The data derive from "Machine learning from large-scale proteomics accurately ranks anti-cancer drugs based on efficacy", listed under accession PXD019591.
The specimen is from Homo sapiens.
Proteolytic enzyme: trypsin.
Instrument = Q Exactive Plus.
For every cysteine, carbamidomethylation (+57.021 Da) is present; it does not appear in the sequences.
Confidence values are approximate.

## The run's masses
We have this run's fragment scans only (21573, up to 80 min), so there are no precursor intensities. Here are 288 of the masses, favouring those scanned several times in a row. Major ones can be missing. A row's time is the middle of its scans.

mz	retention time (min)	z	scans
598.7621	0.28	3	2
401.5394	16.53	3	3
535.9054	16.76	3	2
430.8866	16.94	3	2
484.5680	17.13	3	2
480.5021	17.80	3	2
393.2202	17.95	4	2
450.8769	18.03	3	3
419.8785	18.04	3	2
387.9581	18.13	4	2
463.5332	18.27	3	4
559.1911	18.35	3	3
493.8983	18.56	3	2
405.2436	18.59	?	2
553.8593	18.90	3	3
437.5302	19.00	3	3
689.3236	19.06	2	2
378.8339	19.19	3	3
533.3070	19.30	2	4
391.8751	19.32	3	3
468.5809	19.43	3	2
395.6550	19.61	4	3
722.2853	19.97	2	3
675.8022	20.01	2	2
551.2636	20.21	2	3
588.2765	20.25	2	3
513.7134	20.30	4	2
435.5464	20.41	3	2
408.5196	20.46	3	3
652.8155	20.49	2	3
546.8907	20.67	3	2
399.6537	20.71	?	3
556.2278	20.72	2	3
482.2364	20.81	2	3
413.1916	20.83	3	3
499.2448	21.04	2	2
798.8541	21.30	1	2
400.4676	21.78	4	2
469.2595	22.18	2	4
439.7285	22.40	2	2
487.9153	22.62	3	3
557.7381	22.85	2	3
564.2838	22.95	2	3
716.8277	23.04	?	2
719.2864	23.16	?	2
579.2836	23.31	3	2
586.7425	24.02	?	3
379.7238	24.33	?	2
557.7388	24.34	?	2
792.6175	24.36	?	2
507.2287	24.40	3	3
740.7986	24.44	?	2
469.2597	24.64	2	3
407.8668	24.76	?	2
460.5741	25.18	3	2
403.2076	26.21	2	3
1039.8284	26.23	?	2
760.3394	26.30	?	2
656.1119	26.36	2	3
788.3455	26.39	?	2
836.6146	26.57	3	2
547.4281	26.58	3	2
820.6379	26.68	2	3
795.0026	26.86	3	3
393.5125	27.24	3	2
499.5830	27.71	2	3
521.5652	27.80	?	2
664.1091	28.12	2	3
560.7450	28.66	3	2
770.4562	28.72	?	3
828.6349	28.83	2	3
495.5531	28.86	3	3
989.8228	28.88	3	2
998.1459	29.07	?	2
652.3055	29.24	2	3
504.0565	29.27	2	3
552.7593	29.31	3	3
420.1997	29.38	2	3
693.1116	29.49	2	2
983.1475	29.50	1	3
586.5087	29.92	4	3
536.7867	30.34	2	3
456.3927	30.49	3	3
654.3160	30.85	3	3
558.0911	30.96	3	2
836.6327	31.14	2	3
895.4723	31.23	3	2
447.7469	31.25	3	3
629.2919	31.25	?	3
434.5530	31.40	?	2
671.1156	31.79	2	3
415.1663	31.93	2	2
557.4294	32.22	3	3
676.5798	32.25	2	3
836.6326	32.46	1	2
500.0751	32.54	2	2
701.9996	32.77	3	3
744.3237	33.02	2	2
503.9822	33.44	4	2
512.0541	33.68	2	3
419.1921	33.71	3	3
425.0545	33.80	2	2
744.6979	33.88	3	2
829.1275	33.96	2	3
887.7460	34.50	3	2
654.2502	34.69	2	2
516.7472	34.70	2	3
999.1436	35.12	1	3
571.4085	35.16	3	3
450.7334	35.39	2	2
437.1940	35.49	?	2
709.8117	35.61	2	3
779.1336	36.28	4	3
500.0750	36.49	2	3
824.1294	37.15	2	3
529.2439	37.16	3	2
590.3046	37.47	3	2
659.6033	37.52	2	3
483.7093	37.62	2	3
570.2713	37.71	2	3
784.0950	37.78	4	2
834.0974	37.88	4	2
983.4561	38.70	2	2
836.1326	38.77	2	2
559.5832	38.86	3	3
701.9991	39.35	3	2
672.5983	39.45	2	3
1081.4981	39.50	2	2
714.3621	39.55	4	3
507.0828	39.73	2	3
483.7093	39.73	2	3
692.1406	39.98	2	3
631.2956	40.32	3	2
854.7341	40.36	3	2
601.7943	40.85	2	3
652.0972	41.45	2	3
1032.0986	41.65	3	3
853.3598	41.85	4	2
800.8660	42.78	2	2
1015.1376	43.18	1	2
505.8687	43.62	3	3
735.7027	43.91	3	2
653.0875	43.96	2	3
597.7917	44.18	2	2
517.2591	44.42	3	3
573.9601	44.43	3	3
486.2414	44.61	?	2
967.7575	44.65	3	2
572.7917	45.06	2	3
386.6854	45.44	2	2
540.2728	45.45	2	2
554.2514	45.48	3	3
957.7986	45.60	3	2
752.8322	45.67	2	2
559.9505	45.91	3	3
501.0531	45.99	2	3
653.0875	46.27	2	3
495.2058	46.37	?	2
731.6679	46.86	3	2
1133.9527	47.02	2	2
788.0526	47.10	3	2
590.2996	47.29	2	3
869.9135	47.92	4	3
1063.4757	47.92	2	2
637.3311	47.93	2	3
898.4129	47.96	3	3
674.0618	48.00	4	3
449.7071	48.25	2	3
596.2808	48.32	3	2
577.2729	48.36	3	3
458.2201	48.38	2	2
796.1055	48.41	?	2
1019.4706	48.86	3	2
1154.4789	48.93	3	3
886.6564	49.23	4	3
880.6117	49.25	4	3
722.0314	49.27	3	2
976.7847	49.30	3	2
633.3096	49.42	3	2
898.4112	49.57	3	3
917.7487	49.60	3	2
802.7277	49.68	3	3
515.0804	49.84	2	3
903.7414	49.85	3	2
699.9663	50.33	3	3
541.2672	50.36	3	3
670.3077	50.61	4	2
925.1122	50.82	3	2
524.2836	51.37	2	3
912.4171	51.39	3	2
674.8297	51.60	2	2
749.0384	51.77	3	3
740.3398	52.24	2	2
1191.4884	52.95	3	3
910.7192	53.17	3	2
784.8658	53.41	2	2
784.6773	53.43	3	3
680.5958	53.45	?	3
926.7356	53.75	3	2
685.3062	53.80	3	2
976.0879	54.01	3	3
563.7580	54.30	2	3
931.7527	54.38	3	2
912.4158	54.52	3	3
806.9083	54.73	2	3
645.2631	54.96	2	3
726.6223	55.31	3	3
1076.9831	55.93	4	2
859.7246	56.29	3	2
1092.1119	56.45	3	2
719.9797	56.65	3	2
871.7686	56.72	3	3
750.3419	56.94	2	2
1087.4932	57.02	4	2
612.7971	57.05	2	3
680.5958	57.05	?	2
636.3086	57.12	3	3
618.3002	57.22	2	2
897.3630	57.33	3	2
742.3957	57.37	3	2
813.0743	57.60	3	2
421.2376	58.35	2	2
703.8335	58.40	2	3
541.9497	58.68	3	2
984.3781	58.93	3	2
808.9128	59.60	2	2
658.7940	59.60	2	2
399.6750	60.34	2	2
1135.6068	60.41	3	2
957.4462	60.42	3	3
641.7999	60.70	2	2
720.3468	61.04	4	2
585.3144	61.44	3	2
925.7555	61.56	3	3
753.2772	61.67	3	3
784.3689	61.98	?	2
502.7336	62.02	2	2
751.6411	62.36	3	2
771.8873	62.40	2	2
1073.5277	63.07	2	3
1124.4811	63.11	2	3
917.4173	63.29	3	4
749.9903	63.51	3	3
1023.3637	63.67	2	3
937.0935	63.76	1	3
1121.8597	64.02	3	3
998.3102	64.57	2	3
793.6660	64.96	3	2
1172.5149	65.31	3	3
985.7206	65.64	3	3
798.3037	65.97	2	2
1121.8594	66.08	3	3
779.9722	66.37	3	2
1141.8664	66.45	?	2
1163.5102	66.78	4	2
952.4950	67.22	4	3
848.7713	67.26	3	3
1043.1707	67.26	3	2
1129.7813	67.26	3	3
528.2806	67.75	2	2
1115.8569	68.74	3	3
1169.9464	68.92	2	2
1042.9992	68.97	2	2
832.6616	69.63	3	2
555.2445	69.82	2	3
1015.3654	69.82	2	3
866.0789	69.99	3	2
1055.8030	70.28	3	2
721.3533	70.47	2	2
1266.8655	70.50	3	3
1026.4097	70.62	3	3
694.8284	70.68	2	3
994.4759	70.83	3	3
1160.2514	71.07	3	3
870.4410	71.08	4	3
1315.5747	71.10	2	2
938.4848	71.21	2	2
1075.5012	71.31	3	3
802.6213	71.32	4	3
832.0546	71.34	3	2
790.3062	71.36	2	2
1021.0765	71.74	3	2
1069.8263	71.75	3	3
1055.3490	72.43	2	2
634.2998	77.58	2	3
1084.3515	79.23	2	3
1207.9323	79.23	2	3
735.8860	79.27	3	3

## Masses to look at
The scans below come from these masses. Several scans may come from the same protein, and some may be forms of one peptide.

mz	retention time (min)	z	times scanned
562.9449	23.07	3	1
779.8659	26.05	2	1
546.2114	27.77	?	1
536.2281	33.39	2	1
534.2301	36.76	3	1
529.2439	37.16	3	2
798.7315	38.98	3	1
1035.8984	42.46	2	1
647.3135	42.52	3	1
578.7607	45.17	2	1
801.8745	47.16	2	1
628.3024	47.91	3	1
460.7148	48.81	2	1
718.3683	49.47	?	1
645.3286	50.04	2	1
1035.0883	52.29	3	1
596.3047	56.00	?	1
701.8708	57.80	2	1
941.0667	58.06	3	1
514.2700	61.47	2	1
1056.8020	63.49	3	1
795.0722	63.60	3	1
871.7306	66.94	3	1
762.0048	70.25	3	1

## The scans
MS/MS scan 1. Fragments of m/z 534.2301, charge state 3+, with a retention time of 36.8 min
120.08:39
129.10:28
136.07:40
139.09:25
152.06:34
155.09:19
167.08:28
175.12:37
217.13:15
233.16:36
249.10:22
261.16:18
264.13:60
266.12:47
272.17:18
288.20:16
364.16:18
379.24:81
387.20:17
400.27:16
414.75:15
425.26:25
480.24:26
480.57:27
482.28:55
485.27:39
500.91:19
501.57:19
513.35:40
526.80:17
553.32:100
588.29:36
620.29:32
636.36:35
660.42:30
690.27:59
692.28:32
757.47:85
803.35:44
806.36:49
Suggested sequence: S(ph)PPHCELM(ox)AGHLR (confident)
Peaks accounted for: 167.08: b2-H3PO4+, 175.12: y1+, 264.13: b3-H3PO4+, 266.12: internal-AGH, 288.20: y2+, 425.26: y3+, 482.28: y4+, 501.57: prec-H3PO4+++, 553.32: y5+, 588.29: y10-CH4SO++, 620.29: y10++, 636.36: y6-CH4SO+, 690.27: b6-H3PO4+, 803.35: b7-H3PO4+

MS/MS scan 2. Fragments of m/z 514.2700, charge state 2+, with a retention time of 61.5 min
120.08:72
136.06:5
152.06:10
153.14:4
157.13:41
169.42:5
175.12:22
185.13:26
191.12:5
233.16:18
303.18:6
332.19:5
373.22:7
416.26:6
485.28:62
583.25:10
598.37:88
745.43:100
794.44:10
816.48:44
Suggested sequence: LAFLS(ph)LQR (confident)
Peaks accounted for: 120.08: F immonium, 157.13: a2+, 175.12: y1+, 185.13: b2+, 303.18: y2+, 332.19: b3+, 373.22: y6-H3PO4++, 416.26: y3+, 485.28: y4-H3PO4+, 583.25: y4+, 598.37: y5-H3PO4+, 745.43: y6-H3PO4+, 816.48: y7-H3PO4+

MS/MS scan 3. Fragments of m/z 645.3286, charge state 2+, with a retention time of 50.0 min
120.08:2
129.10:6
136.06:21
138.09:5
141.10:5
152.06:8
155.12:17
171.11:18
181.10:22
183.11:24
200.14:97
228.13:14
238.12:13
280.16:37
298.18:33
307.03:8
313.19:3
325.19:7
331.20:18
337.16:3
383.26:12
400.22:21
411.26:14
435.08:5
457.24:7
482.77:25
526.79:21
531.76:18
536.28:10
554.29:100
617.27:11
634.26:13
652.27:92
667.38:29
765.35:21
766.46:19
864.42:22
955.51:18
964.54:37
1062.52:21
Suggested sequence: NLPTVLPGS(ph)PSK (confident)
Peaks accounted for: 129.10: y1-H2O+, 200.14: a2+, 228.13: b2+, 280.16: internal-PTV-H2O, 298.18: internal-PTV, 313.19: y3-H2O+, 325.19: b3+, 331.20: y3+, 400.22: y4-H3PO4+, 411.26: internal-LPTV, 457.24: y5-H3PO4+, 482.77: y10-H3PO4++, 531.76: y10++, 554.29: y6-H3PO4+, 634.26: y6-H2O+, 652.27: y6+, 667.38: y7-H3PO4+, 765.35: y7+, 864.42: y8+, 964.54: y10-H3PO4+, 1062.52: y10+

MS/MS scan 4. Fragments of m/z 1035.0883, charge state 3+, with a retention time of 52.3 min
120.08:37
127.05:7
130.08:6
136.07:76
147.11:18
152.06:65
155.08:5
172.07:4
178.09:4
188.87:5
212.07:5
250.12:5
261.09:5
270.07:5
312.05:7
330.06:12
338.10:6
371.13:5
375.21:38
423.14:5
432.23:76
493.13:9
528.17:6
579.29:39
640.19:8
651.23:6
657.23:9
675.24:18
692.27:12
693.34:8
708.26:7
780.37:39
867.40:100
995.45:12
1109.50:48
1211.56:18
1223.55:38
Suggested sequence: none found

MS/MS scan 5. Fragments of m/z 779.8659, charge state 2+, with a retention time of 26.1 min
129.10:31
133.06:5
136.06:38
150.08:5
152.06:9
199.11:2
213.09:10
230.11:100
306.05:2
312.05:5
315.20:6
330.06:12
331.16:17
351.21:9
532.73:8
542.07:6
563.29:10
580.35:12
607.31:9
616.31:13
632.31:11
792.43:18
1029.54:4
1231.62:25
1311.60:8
Suggested sequence: TKPPRPDS(ph)PATTPN (probable)
Peaks accounted for: 133.06: y1+, 199.11: internal-TP, 213.09: y2-NH3+, 230.11: y2+, 331.16: y3+, 351.21: internal-PPR, 563.29: internal-PPRPD, 580.35: b5+, 616.31: y12-H3PO4++, 792.43: b7+, 1029.54: b10-H3PO4+, 1311.60: b12-H2O+

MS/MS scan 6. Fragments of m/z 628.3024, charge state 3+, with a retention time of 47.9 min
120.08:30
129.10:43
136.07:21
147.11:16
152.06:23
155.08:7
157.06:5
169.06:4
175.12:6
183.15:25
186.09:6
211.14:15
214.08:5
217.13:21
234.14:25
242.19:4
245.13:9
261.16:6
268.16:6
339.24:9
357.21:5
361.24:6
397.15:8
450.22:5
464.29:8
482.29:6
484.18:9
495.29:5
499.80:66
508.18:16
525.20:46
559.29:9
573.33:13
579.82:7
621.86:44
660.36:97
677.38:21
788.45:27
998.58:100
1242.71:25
Suggested sequence: SS(ph)GSNQPFPIKPLSESK (possible) or S(ph)SGSNQPFPIKPLSESK (possible) or SSGS(ph)NQPFPIKPLSESK (unlikely)
Peaks accounted for under the best match: 120.08: F immonium, 129.10: y1-H2O+, 147.11: y1+, 157.06: b2-H3PO4+, 183.15: internal-PI-CO, 211.14: internal-PI, 214.08: b3-H3PO4+, 217.13: internal-PF-CO, 234.14: y2+, 242.19: internal-IK, 245.13: internal-PF, 339.24: internal-PIK, 450.22: y4+, 499.80: y9++, 573.33: y10++, 621.86: y11++, 660.36: y6+, 677.38: y12-NH3++, 788.45: y7+, 998.58: y9+, 1242.71: y11+

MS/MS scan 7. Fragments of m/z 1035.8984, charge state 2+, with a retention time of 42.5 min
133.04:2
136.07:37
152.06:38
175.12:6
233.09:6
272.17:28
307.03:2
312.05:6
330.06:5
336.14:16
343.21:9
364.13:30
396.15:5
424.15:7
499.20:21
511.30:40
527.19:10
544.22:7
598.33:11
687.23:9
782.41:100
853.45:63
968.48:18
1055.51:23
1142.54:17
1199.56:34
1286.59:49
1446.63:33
Suggested sequence: MS(ph)YYCSGSSDAPSSPAAPR (confident)
Peaks accounted for: 133.04: C(cam) immonium, 175.12: y1+, 272.17: y2+, 343.21: y3+, 364.13: b3-H3PO4+, 511.30: y5+, 527.19: b4-H3PO4+, 598.33: y6+, 687.23: b5-H3PO4+, 782.41: y8+, 853.45: y9+, 968.48: y10+, 1055.51: y11+, 1142.54: y12+, 1199.56: y13+, 1286.59: y14+, 1446.63: y15+

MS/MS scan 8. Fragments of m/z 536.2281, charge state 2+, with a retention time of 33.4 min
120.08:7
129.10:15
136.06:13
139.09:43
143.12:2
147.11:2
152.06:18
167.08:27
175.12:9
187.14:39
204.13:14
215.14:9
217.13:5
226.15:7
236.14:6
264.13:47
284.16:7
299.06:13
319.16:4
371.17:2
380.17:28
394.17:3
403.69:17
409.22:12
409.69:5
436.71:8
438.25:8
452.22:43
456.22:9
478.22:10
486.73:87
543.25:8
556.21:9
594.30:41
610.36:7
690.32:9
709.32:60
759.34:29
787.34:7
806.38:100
Suggested sequence: TLS(ph)FSHDGK (confident)
Peaks accounted for: 120.08: F immonium, 129.10: y1-H2O+, 147.11: y1+, 187.14: a2+, 204.13: y2+, 215.14: b2+, 284.16: b3-H3PO4+, 319.16: y3+, 380.17: y7-H3PO4++, 436.71: y8-H3PO4++, 456.22: y4+, 543.25: y5+, 690.32: y6+, 759.34: y7-H3PO4+

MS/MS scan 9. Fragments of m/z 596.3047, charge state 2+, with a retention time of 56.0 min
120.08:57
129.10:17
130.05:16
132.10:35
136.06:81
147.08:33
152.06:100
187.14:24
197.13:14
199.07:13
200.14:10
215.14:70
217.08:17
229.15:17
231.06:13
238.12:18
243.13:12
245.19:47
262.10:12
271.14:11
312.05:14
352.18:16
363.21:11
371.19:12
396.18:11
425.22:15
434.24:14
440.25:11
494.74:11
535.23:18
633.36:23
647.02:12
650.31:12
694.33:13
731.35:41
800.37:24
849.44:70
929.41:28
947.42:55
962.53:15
Suggested sequence: (pyro)-QSS(ph)ILNQLLL (probable)
Peaks accounted for: 132.10: y1+, 199.07: b2+, 245.19: y2+, 849.44: b8-H3PO4+, 929.41: b8-H2O+, 947.42: b8+, 962.53: b9-H3PO4+

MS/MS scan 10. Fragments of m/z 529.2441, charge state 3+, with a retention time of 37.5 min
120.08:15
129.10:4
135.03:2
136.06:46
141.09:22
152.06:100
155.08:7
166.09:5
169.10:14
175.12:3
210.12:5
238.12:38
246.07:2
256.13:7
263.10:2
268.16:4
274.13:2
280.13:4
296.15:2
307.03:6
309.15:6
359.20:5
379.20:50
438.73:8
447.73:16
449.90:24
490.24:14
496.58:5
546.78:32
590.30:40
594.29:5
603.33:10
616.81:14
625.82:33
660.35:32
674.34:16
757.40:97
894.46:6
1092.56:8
Suggested sequence: S(ph)APASPTHPGLMSPR (confident)
Peaks accounted for: 155.08: internal-PG, 169.10: internal-AP, 175.12: y1+, 238.12: b3-H3PO4+, 256.13: internal-PAS, 268.16: internal-PGL, 309.15: b4-H3PO4+, 359.20: y3+, 379.20: y7++, 438.73: y8-H2O++, 447.73: y8++, 449.90: y13+++, 490.24: y4+, 496.58: prec-H3PO4+++, 546.78: y10++, 590.30: y11++, 594.29: b7-H3PO4+, 603.33: y5+, 616.81: y12-H2O++, 625.82: y12++, 660.35: y6+, 674.34: y13++, 757.40: y7+, 894.46: y8+, 1092.56: y10+

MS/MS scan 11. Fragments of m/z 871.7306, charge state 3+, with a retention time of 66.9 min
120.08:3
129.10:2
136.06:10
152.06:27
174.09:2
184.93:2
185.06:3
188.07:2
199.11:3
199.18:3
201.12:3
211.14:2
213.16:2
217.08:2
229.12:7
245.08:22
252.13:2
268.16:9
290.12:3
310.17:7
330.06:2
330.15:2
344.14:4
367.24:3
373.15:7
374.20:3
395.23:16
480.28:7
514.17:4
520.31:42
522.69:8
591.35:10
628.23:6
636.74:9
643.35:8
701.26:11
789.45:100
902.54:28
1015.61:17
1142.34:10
Suggested sequence: MENQS(ph)ENNDIDEVIIPTAPLYK (probable)
Peaks accounted for: 129.10: y1-H2O+, 199.11: internal-PT, 201.12: internal-DI-CO, 211.14: internal-IP, 213.16: internal-VI, 217.08: internal-DE-CO, 229.12: internal-DI, 245.08: internal-DE, 310.17: y2+, 344.14: internal-DID, 395.23: y7++, 480.28: internal-PTAPL, 520.31: y4+, 591.35: y5+, 643.35: internal-PTAPLY, 701.26: b6-H3PO4+, 789.45: y7+, 902.54: y8+, 1015.61: y9+, 1142.34: b9+

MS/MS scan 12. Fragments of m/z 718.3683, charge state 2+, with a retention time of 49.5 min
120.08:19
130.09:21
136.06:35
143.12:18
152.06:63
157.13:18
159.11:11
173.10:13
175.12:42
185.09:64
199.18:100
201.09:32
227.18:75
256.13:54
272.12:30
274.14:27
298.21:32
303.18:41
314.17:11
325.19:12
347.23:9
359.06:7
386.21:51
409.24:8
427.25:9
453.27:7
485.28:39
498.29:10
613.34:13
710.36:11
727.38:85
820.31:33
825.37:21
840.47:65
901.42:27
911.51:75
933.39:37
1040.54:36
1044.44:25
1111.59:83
Suggested sequence: LLAEALNQVT(ph)QR (confident)
Peaks accounted for: 175.12: y1+, 199.18: a2+, 201.09: internal-AE, 227.18: b2+, 272.12: internal-AEA, 298.21: b3+, 303.18: y2+, 314.17: internal-LAE, 386.21: y3-H3PO4+, 409.24: b4-H2O+, 427.25: b4+, 485.28: y4-H3PO4+, 498.29: b5+, 613.34: y5-H3PO4+, 727.38: y6-H3PO4+, 825.37: y6+, 840.47: y7-H3PO4+, 911.51: y8-H3PO4+, 1040.54: y9-H3PO4+, 1111.59: y10-H3PO4+

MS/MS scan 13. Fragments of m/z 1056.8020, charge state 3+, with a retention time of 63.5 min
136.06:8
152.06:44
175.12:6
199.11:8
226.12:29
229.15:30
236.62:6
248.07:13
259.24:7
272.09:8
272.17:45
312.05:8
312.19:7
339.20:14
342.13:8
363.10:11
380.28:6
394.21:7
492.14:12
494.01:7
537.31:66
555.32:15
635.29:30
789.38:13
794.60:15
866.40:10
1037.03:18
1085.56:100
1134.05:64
Suggested sequence: SCDEPLTPPPHS(ph)PTSMLQLIHDPVS(ph)PR (unlikely) or SCDEPLT(ph)PPPHSPTSMLQLIHDPVS(ph)PR (unlikely) or SCDEPLTPPPHSPTS(ph)MLQLIHDPVS(ph)PR (unlikely)
Peaks accounted for under the best match: 175.12: y1+, 248.07: b2+, 272.17: y2+, 312.19: internal-PLT, 342.13: internal-DEP, 363.10: b3+, 492.14: b4+, 537.31: y5-H3PO4+, 635.29: y5+

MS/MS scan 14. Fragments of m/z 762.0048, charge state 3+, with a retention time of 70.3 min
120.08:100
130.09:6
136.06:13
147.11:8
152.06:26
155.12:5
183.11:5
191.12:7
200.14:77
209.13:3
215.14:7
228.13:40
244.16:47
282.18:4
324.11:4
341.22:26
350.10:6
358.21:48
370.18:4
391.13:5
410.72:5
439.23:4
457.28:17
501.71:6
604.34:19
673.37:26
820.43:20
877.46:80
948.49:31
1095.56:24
Suggested sequence: NLIDSM(ox)DQSAFAGFS(ph)FVNPK (confident)
Peaks accounted for: 120.08: F immonium, 130.09: y1-NH3+, 147.11: y1+, 200.14: a2+, 228.13: b2+, 244.16: y2+, 341.22: b3+, 350.10: internal-DSM(ox), 358.21: y3+, 391.13: internal-M(ox)DQ, 410.72: y7-H3PO4++, 439.23: y8-H3PO4++, 457.28: y4+, 604.34: y5+, 673.37: y6-H3PO4+, 820.43: y7-H3PO4+, 877.46: y8-H3PO4+, 948.49: y9-H3PO4+, 1095.56: y10-H3PO4+

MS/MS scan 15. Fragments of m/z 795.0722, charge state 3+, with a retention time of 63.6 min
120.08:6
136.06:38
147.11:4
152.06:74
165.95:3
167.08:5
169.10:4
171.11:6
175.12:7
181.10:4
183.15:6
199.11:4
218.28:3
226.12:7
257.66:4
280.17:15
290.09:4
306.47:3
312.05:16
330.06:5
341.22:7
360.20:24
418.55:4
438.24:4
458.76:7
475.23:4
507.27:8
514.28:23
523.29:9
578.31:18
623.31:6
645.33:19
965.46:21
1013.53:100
Suggested sequence: TPAPQGLLS(ph)PTQVPTGLGLDGQR (possible) or T(ph)PAPQGLLSPTQVPTGLGLDGQR (unlikely) or TPAPQGLLSPT(ph)QVPTGLGLDGQR (unlikely)
Peaks accounted for under the best match: 171.11: a2+, 175.12: y1+, 181.10: b2-H2O+, 199.11: b2+, 341.22: internal-GLGL, 360.20: y3+, 475.23: y4+, 507.27: y10++, 645.33: y6+, 1013.53: y10+

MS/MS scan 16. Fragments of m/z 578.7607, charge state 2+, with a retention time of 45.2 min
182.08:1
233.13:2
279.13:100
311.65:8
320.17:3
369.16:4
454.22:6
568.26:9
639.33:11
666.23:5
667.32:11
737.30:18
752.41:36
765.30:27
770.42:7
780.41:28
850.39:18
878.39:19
Suggested sequence: NRNS(ph)NVIPY (confident)
Peaks accounted for: 182.08: y1+, 279.13: y2+, 454.22: b4-H3PO4+, 568.26: b5-H3PO4+, 666.23: b5+, 667.32: b6-H3PO4+, 737.30: a6+, 765.30: b6+, 780.41: b7-H3PO4+, 850.39: a7+, 878.39: b7+

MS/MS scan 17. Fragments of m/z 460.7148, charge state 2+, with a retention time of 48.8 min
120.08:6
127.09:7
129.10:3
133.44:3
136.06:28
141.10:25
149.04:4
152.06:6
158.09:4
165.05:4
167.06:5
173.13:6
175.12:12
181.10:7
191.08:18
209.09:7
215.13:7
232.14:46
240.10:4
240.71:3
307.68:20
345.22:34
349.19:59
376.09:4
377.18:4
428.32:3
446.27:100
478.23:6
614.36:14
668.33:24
Suggested sequence: (pyro)-QPS(ph)VTIGR (confident)
Peaks accounted for: 158.09: y1-NH3+, 175.12: y1+, 181.10: a2+, 191.08: b2-H2O+, 209.09: b2+, 215.13: y4-NH3++, 232.14: y2+, 307.68: y6-H3PO4++, 345.22: y3+, 376.09: b3+, 377.18: b4-H3PO4+, 446.27: y4+, 478.23: b5-H3PO4+, 614.36: y6-H3PO4+

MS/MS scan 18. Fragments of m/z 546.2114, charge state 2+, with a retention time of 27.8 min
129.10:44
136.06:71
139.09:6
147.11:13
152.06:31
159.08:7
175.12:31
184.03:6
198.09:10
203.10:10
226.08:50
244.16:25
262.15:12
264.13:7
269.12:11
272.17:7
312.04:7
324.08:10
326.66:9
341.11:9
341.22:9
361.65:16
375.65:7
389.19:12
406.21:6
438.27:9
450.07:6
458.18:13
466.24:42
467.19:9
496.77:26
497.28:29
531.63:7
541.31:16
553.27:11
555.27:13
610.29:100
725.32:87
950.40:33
Suggested sequence: AS(ph)QDGSGFSR (confident)
Peaks accounted for: 175.12: y1+, 262.15: y2+, 269.12: b3-H3PO4+, 466.24: y4+, 553.27: y5+, 610.29: y6+, 725.32: y7+

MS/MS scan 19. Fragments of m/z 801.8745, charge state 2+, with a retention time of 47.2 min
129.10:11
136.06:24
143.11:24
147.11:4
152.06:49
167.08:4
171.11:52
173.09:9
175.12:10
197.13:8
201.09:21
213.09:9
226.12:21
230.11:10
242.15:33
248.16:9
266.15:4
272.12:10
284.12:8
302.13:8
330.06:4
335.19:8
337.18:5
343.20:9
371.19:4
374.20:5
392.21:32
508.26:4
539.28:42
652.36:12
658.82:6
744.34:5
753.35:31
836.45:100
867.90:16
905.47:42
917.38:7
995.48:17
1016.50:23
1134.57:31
Suggested sequence: VAAETQS(ph)PSLFGSTK (confident)
Peaks accounted for: 129.10: y1-H2O+, 147.11: y1+, 171.11: b2+, 173.09: internal-AE-CO, 201.09: internal-AE, 230.11: internal-TQ, 242.15: b3+, 248.16: y2+, 272.12: internal-AAE, 284.12: internal-AET-H2O, 302.13: internal-AET, 335.19: y3+, 343.20: a4+, 371.19: b4+, 374.20: y4-H2O+, 392.21: y4+, 539.28: y5+, 652.36: y6+, 836.45: y8+, 905.47: y9-H3PO4+, 1134.57: y11-H3PO4+

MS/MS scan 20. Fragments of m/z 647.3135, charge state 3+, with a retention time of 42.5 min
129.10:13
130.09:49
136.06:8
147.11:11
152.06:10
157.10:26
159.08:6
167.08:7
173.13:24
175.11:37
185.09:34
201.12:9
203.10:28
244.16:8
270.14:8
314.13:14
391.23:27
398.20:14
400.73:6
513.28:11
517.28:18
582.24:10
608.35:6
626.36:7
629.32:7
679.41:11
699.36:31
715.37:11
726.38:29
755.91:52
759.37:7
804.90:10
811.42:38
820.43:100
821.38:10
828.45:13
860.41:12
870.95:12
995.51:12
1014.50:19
Suggested sequence: TTEINRLPSANQGS(ph)PFK (confident)
Peaks accounted for: 129.10: y1-H2O+, 130.09: y1-NH3+, 147.11: y1+, 159.08: internal-SA, 175.11: a2+, 185.09: b2-H2O+, 203.10: b2+, 314.13: b3-H2O+, 391.23: y3+, 513.28: internal-EINR, 517.28: y5-H3PO4+, 699.36: y13-H3PO4++, 715.37: b6+, 755.91: y14-H3PO4++, 759.37: y7-H3PO4+, 804.90: y14++, 820.43: y15-H3PO4++, 828.45: b7+, 860.41: y15-H2O++, 870.95: y16-H3PO4++, 995.51: b9-NH3+, 1014.50: y10-H3PO4+

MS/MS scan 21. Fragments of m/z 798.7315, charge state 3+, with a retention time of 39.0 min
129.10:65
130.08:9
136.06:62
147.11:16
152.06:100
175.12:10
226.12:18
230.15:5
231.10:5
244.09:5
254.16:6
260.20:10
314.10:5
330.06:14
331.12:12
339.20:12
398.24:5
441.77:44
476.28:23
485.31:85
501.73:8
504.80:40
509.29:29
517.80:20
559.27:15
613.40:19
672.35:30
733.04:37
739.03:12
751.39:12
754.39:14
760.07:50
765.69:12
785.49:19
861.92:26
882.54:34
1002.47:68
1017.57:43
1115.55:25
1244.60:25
Suggested sequence: KTEAELSQDLETS(ph)PTAKPQIK (confident)
Peaks accounted for: 129.10: y1-H2O+, 130.08: y1-NH3+, 147.11: y1+, 226.12: internal-PQ, 230.15: b2+, 231.10: internal-TE, 244.09: internal-QD, 260.20: y2+, 331.12: internal-SQD, 339.20: internal-PQI, 398.24: internal-PTAK, 441.77: y8++, 476.28: y9-H3PO4++, 485.31: y4+, 501.73: b9++, 559.27: b5+, 613.40: y5+, 672.35: b6+, 785.49: y7+, 861.92: y15++, 882.54: y8+, 1002.47: b9+, 1115.55: b10+, 1244.60: b11+

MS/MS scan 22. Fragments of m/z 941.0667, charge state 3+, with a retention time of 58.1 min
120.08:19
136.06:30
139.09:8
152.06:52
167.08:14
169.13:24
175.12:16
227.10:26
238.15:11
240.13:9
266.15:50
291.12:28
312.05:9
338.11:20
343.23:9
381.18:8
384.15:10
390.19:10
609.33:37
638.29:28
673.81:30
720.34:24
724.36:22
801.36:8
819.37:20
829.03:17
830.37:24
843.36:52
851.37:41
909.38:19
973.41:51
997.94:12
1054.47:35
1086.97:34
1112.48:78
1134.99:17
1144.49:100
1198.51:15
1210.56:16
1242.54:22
Suggested sequence: LGS(ph)PVDNLEDM(ox)DRDDLTDDSVFTR (probable)
Peaks accounted for: 120.08: F immonium, 175.12: y1+, 240.13: b3-H3PO4+, 338.11: b3+, 609.33: y5+, 720.34: y12++, 724.36: y6+, 819.37: y14-CH4SO++, 851.37: y14++, 973.41: y16++, 1086.97: y18++, 1112.48: y19-CH4SO++, 1144.49: y19++, 1242.54: y21++

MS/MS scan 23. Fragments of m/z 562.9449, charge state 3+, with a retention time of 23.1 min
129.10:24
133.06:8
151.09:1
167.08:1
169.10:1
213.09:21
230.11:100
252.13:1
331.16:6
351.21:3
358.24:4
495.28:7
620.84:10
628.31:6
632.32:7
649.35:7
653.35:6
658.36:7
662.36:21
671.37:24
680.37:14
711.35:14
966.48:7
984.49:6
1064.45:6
Against scan 5, the neutral mass is about 128.10 Da heavier. Shared peaks include that scan's y1+, y2+ and y3+.
Suggested sequence: KTKPPRPDS(ph)PATTPN (probable)
Peaks accounted for: 133.06: y1+, 169.10: internal-PA, 213.09: y2-NH3+, 230.11: y2+, 331.16: y3+, 351.21: internal-PPR, 358.24: b3+, 495.28: b9-H3PO4++, 628.31: b11++, 680.37: b13-H3PO4++

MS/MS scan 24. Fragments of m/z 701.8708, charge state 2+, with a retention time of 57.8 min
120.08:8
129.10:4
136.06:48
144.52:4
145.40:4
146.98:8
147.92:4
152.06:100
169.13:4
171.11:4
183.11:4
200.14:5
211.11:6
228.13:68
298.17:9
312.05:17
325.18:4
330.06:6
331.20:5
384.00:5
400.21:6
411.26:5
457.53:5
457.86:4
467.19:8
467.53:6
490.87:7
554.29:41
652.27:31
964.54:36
Suggested sequence: INLPTVLPGS(ph)PSK (probable)
Peaks accounted for: 129.10: y1-H2O+, 200.14: a2+, 211.11: b2-NH3+, 228.13: b2+, 298.17: internal-PTV, 331.20: y3+, 400.21: y4-H3PO4+, 554.29: y6-H3PO4+, 652.27: y6+, 964.54: y10-H3PO4+

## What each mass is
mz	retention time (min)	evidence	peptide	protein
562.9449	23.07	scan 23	KTKPPRPDS(ph)PATTPN	ELF1
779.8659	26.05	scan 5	TKPPRPDS(ph)PATTPN	ELF1
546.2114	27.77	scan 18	AS(ph)QDGSGFSR	ZNF318
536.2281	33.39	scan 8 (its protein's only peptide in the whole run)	TLS(ph)FSHDGK	THOC3 (rests on one peptide)
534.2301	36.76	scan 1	S(ph)PPHCELM(ox)AGHLR	CHERP
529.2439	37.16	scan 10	S(ph)APASPTHPGLMSPR	FOXK1
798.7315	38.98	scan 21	KTEAELSQDLETS(ph)PTAKPQIK	CEP350
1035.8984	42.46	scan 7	MS(ph)YYCSGSSDAPSSPAAPR	DOCK8
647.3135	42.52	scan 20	TTEINRLPSANQGS(ph)PFK	ESCO2
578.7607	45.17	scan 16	NRNS(ph)NVIPY	PTPRC
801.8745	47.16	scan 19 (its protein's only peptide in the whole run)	VAAETQS(ph)PSLFGSTK	NUP50 (rests on one peptide)
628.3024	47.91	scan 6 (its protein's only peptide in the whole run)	SS(ph)GSNQPFPIKPLSESK (site uncertain)	ZDHHC20 (rests on one peptide)
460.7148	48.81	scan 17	(pyro)-QPS(ph)VTIGR	FOXK1
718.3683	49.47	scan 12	LLAEALNQVT(ph)QR	PRKCD
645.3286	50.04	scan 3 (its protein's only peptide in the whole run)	NLPTVLPGS(ph)PSK	TK1 (rests on one peptide)
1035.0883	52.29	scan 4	unassigned	-
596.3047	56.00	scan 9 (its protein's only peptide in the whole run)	(pyro)-QSS(ph)ILNQLLL	ZNF277 (rests on one peptide)
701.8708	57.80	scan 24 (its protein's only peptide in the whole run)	INLPTVLPGS(ph)PSK	TK1 (rests on one peptide)
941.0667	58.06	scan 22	LGS(ph)PVDNLEDM(ox)DRDDLTDDSVFTR	ZNF318
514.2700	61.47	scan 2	LAFLS(ph)LQR	FERMT3
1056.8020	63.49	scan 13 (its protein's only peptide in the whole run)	SCDEPLTPPPHS(ph)PTSMLQLIHDPVS(ph)PR (only a guess)	KDM2A, if the peptide is right (rests on one peptide)
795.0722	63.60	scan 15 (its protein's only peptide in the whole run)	TPAPQGLLS(ph)PTQVPTGLGLDGQR (site uncertain)	CABLES2 (rests on one peptide)
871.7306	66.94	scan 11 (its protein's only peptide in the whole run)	MENQS(ph)ENNDIDEVIIPTAPLYK	TSG101 (rests on one peptide)
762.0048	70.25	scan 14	NLIDSM(ox)DQSAFAGFS(ph)FVNPK	PRKCD

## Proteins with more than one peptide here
- Scans 3 and 24: 2 peptides of Thymidine kinase, cytosolic (TK1, P04183). These scans cover residues 4-16 of its 234 residues.
- Scans 5 and 23: 2 peptides of ETS-related transcription factor Elf-1 (ELF1, P32519). These scans cover residues 179-193 of its 619 residues.
- Scans 10 and 17: 2 peptides of Forkhead box protein K1 (FOXK1, P85037). These scans cover residues 120-127 and 416-430 of its 733 residues.
- Scans 12 and 14: 2 peptides of Protein kinase C delta type (PRKCD, Q05655). These scans cover residues 286-297 and 650-669 of its 676 residues.
- Scans 18 and 22: 2 peptides of Zinc finger protein 318 (ZNF318, Q5VUA4). These scans cover residues 171-194 and 500-509 of its 2279 residues.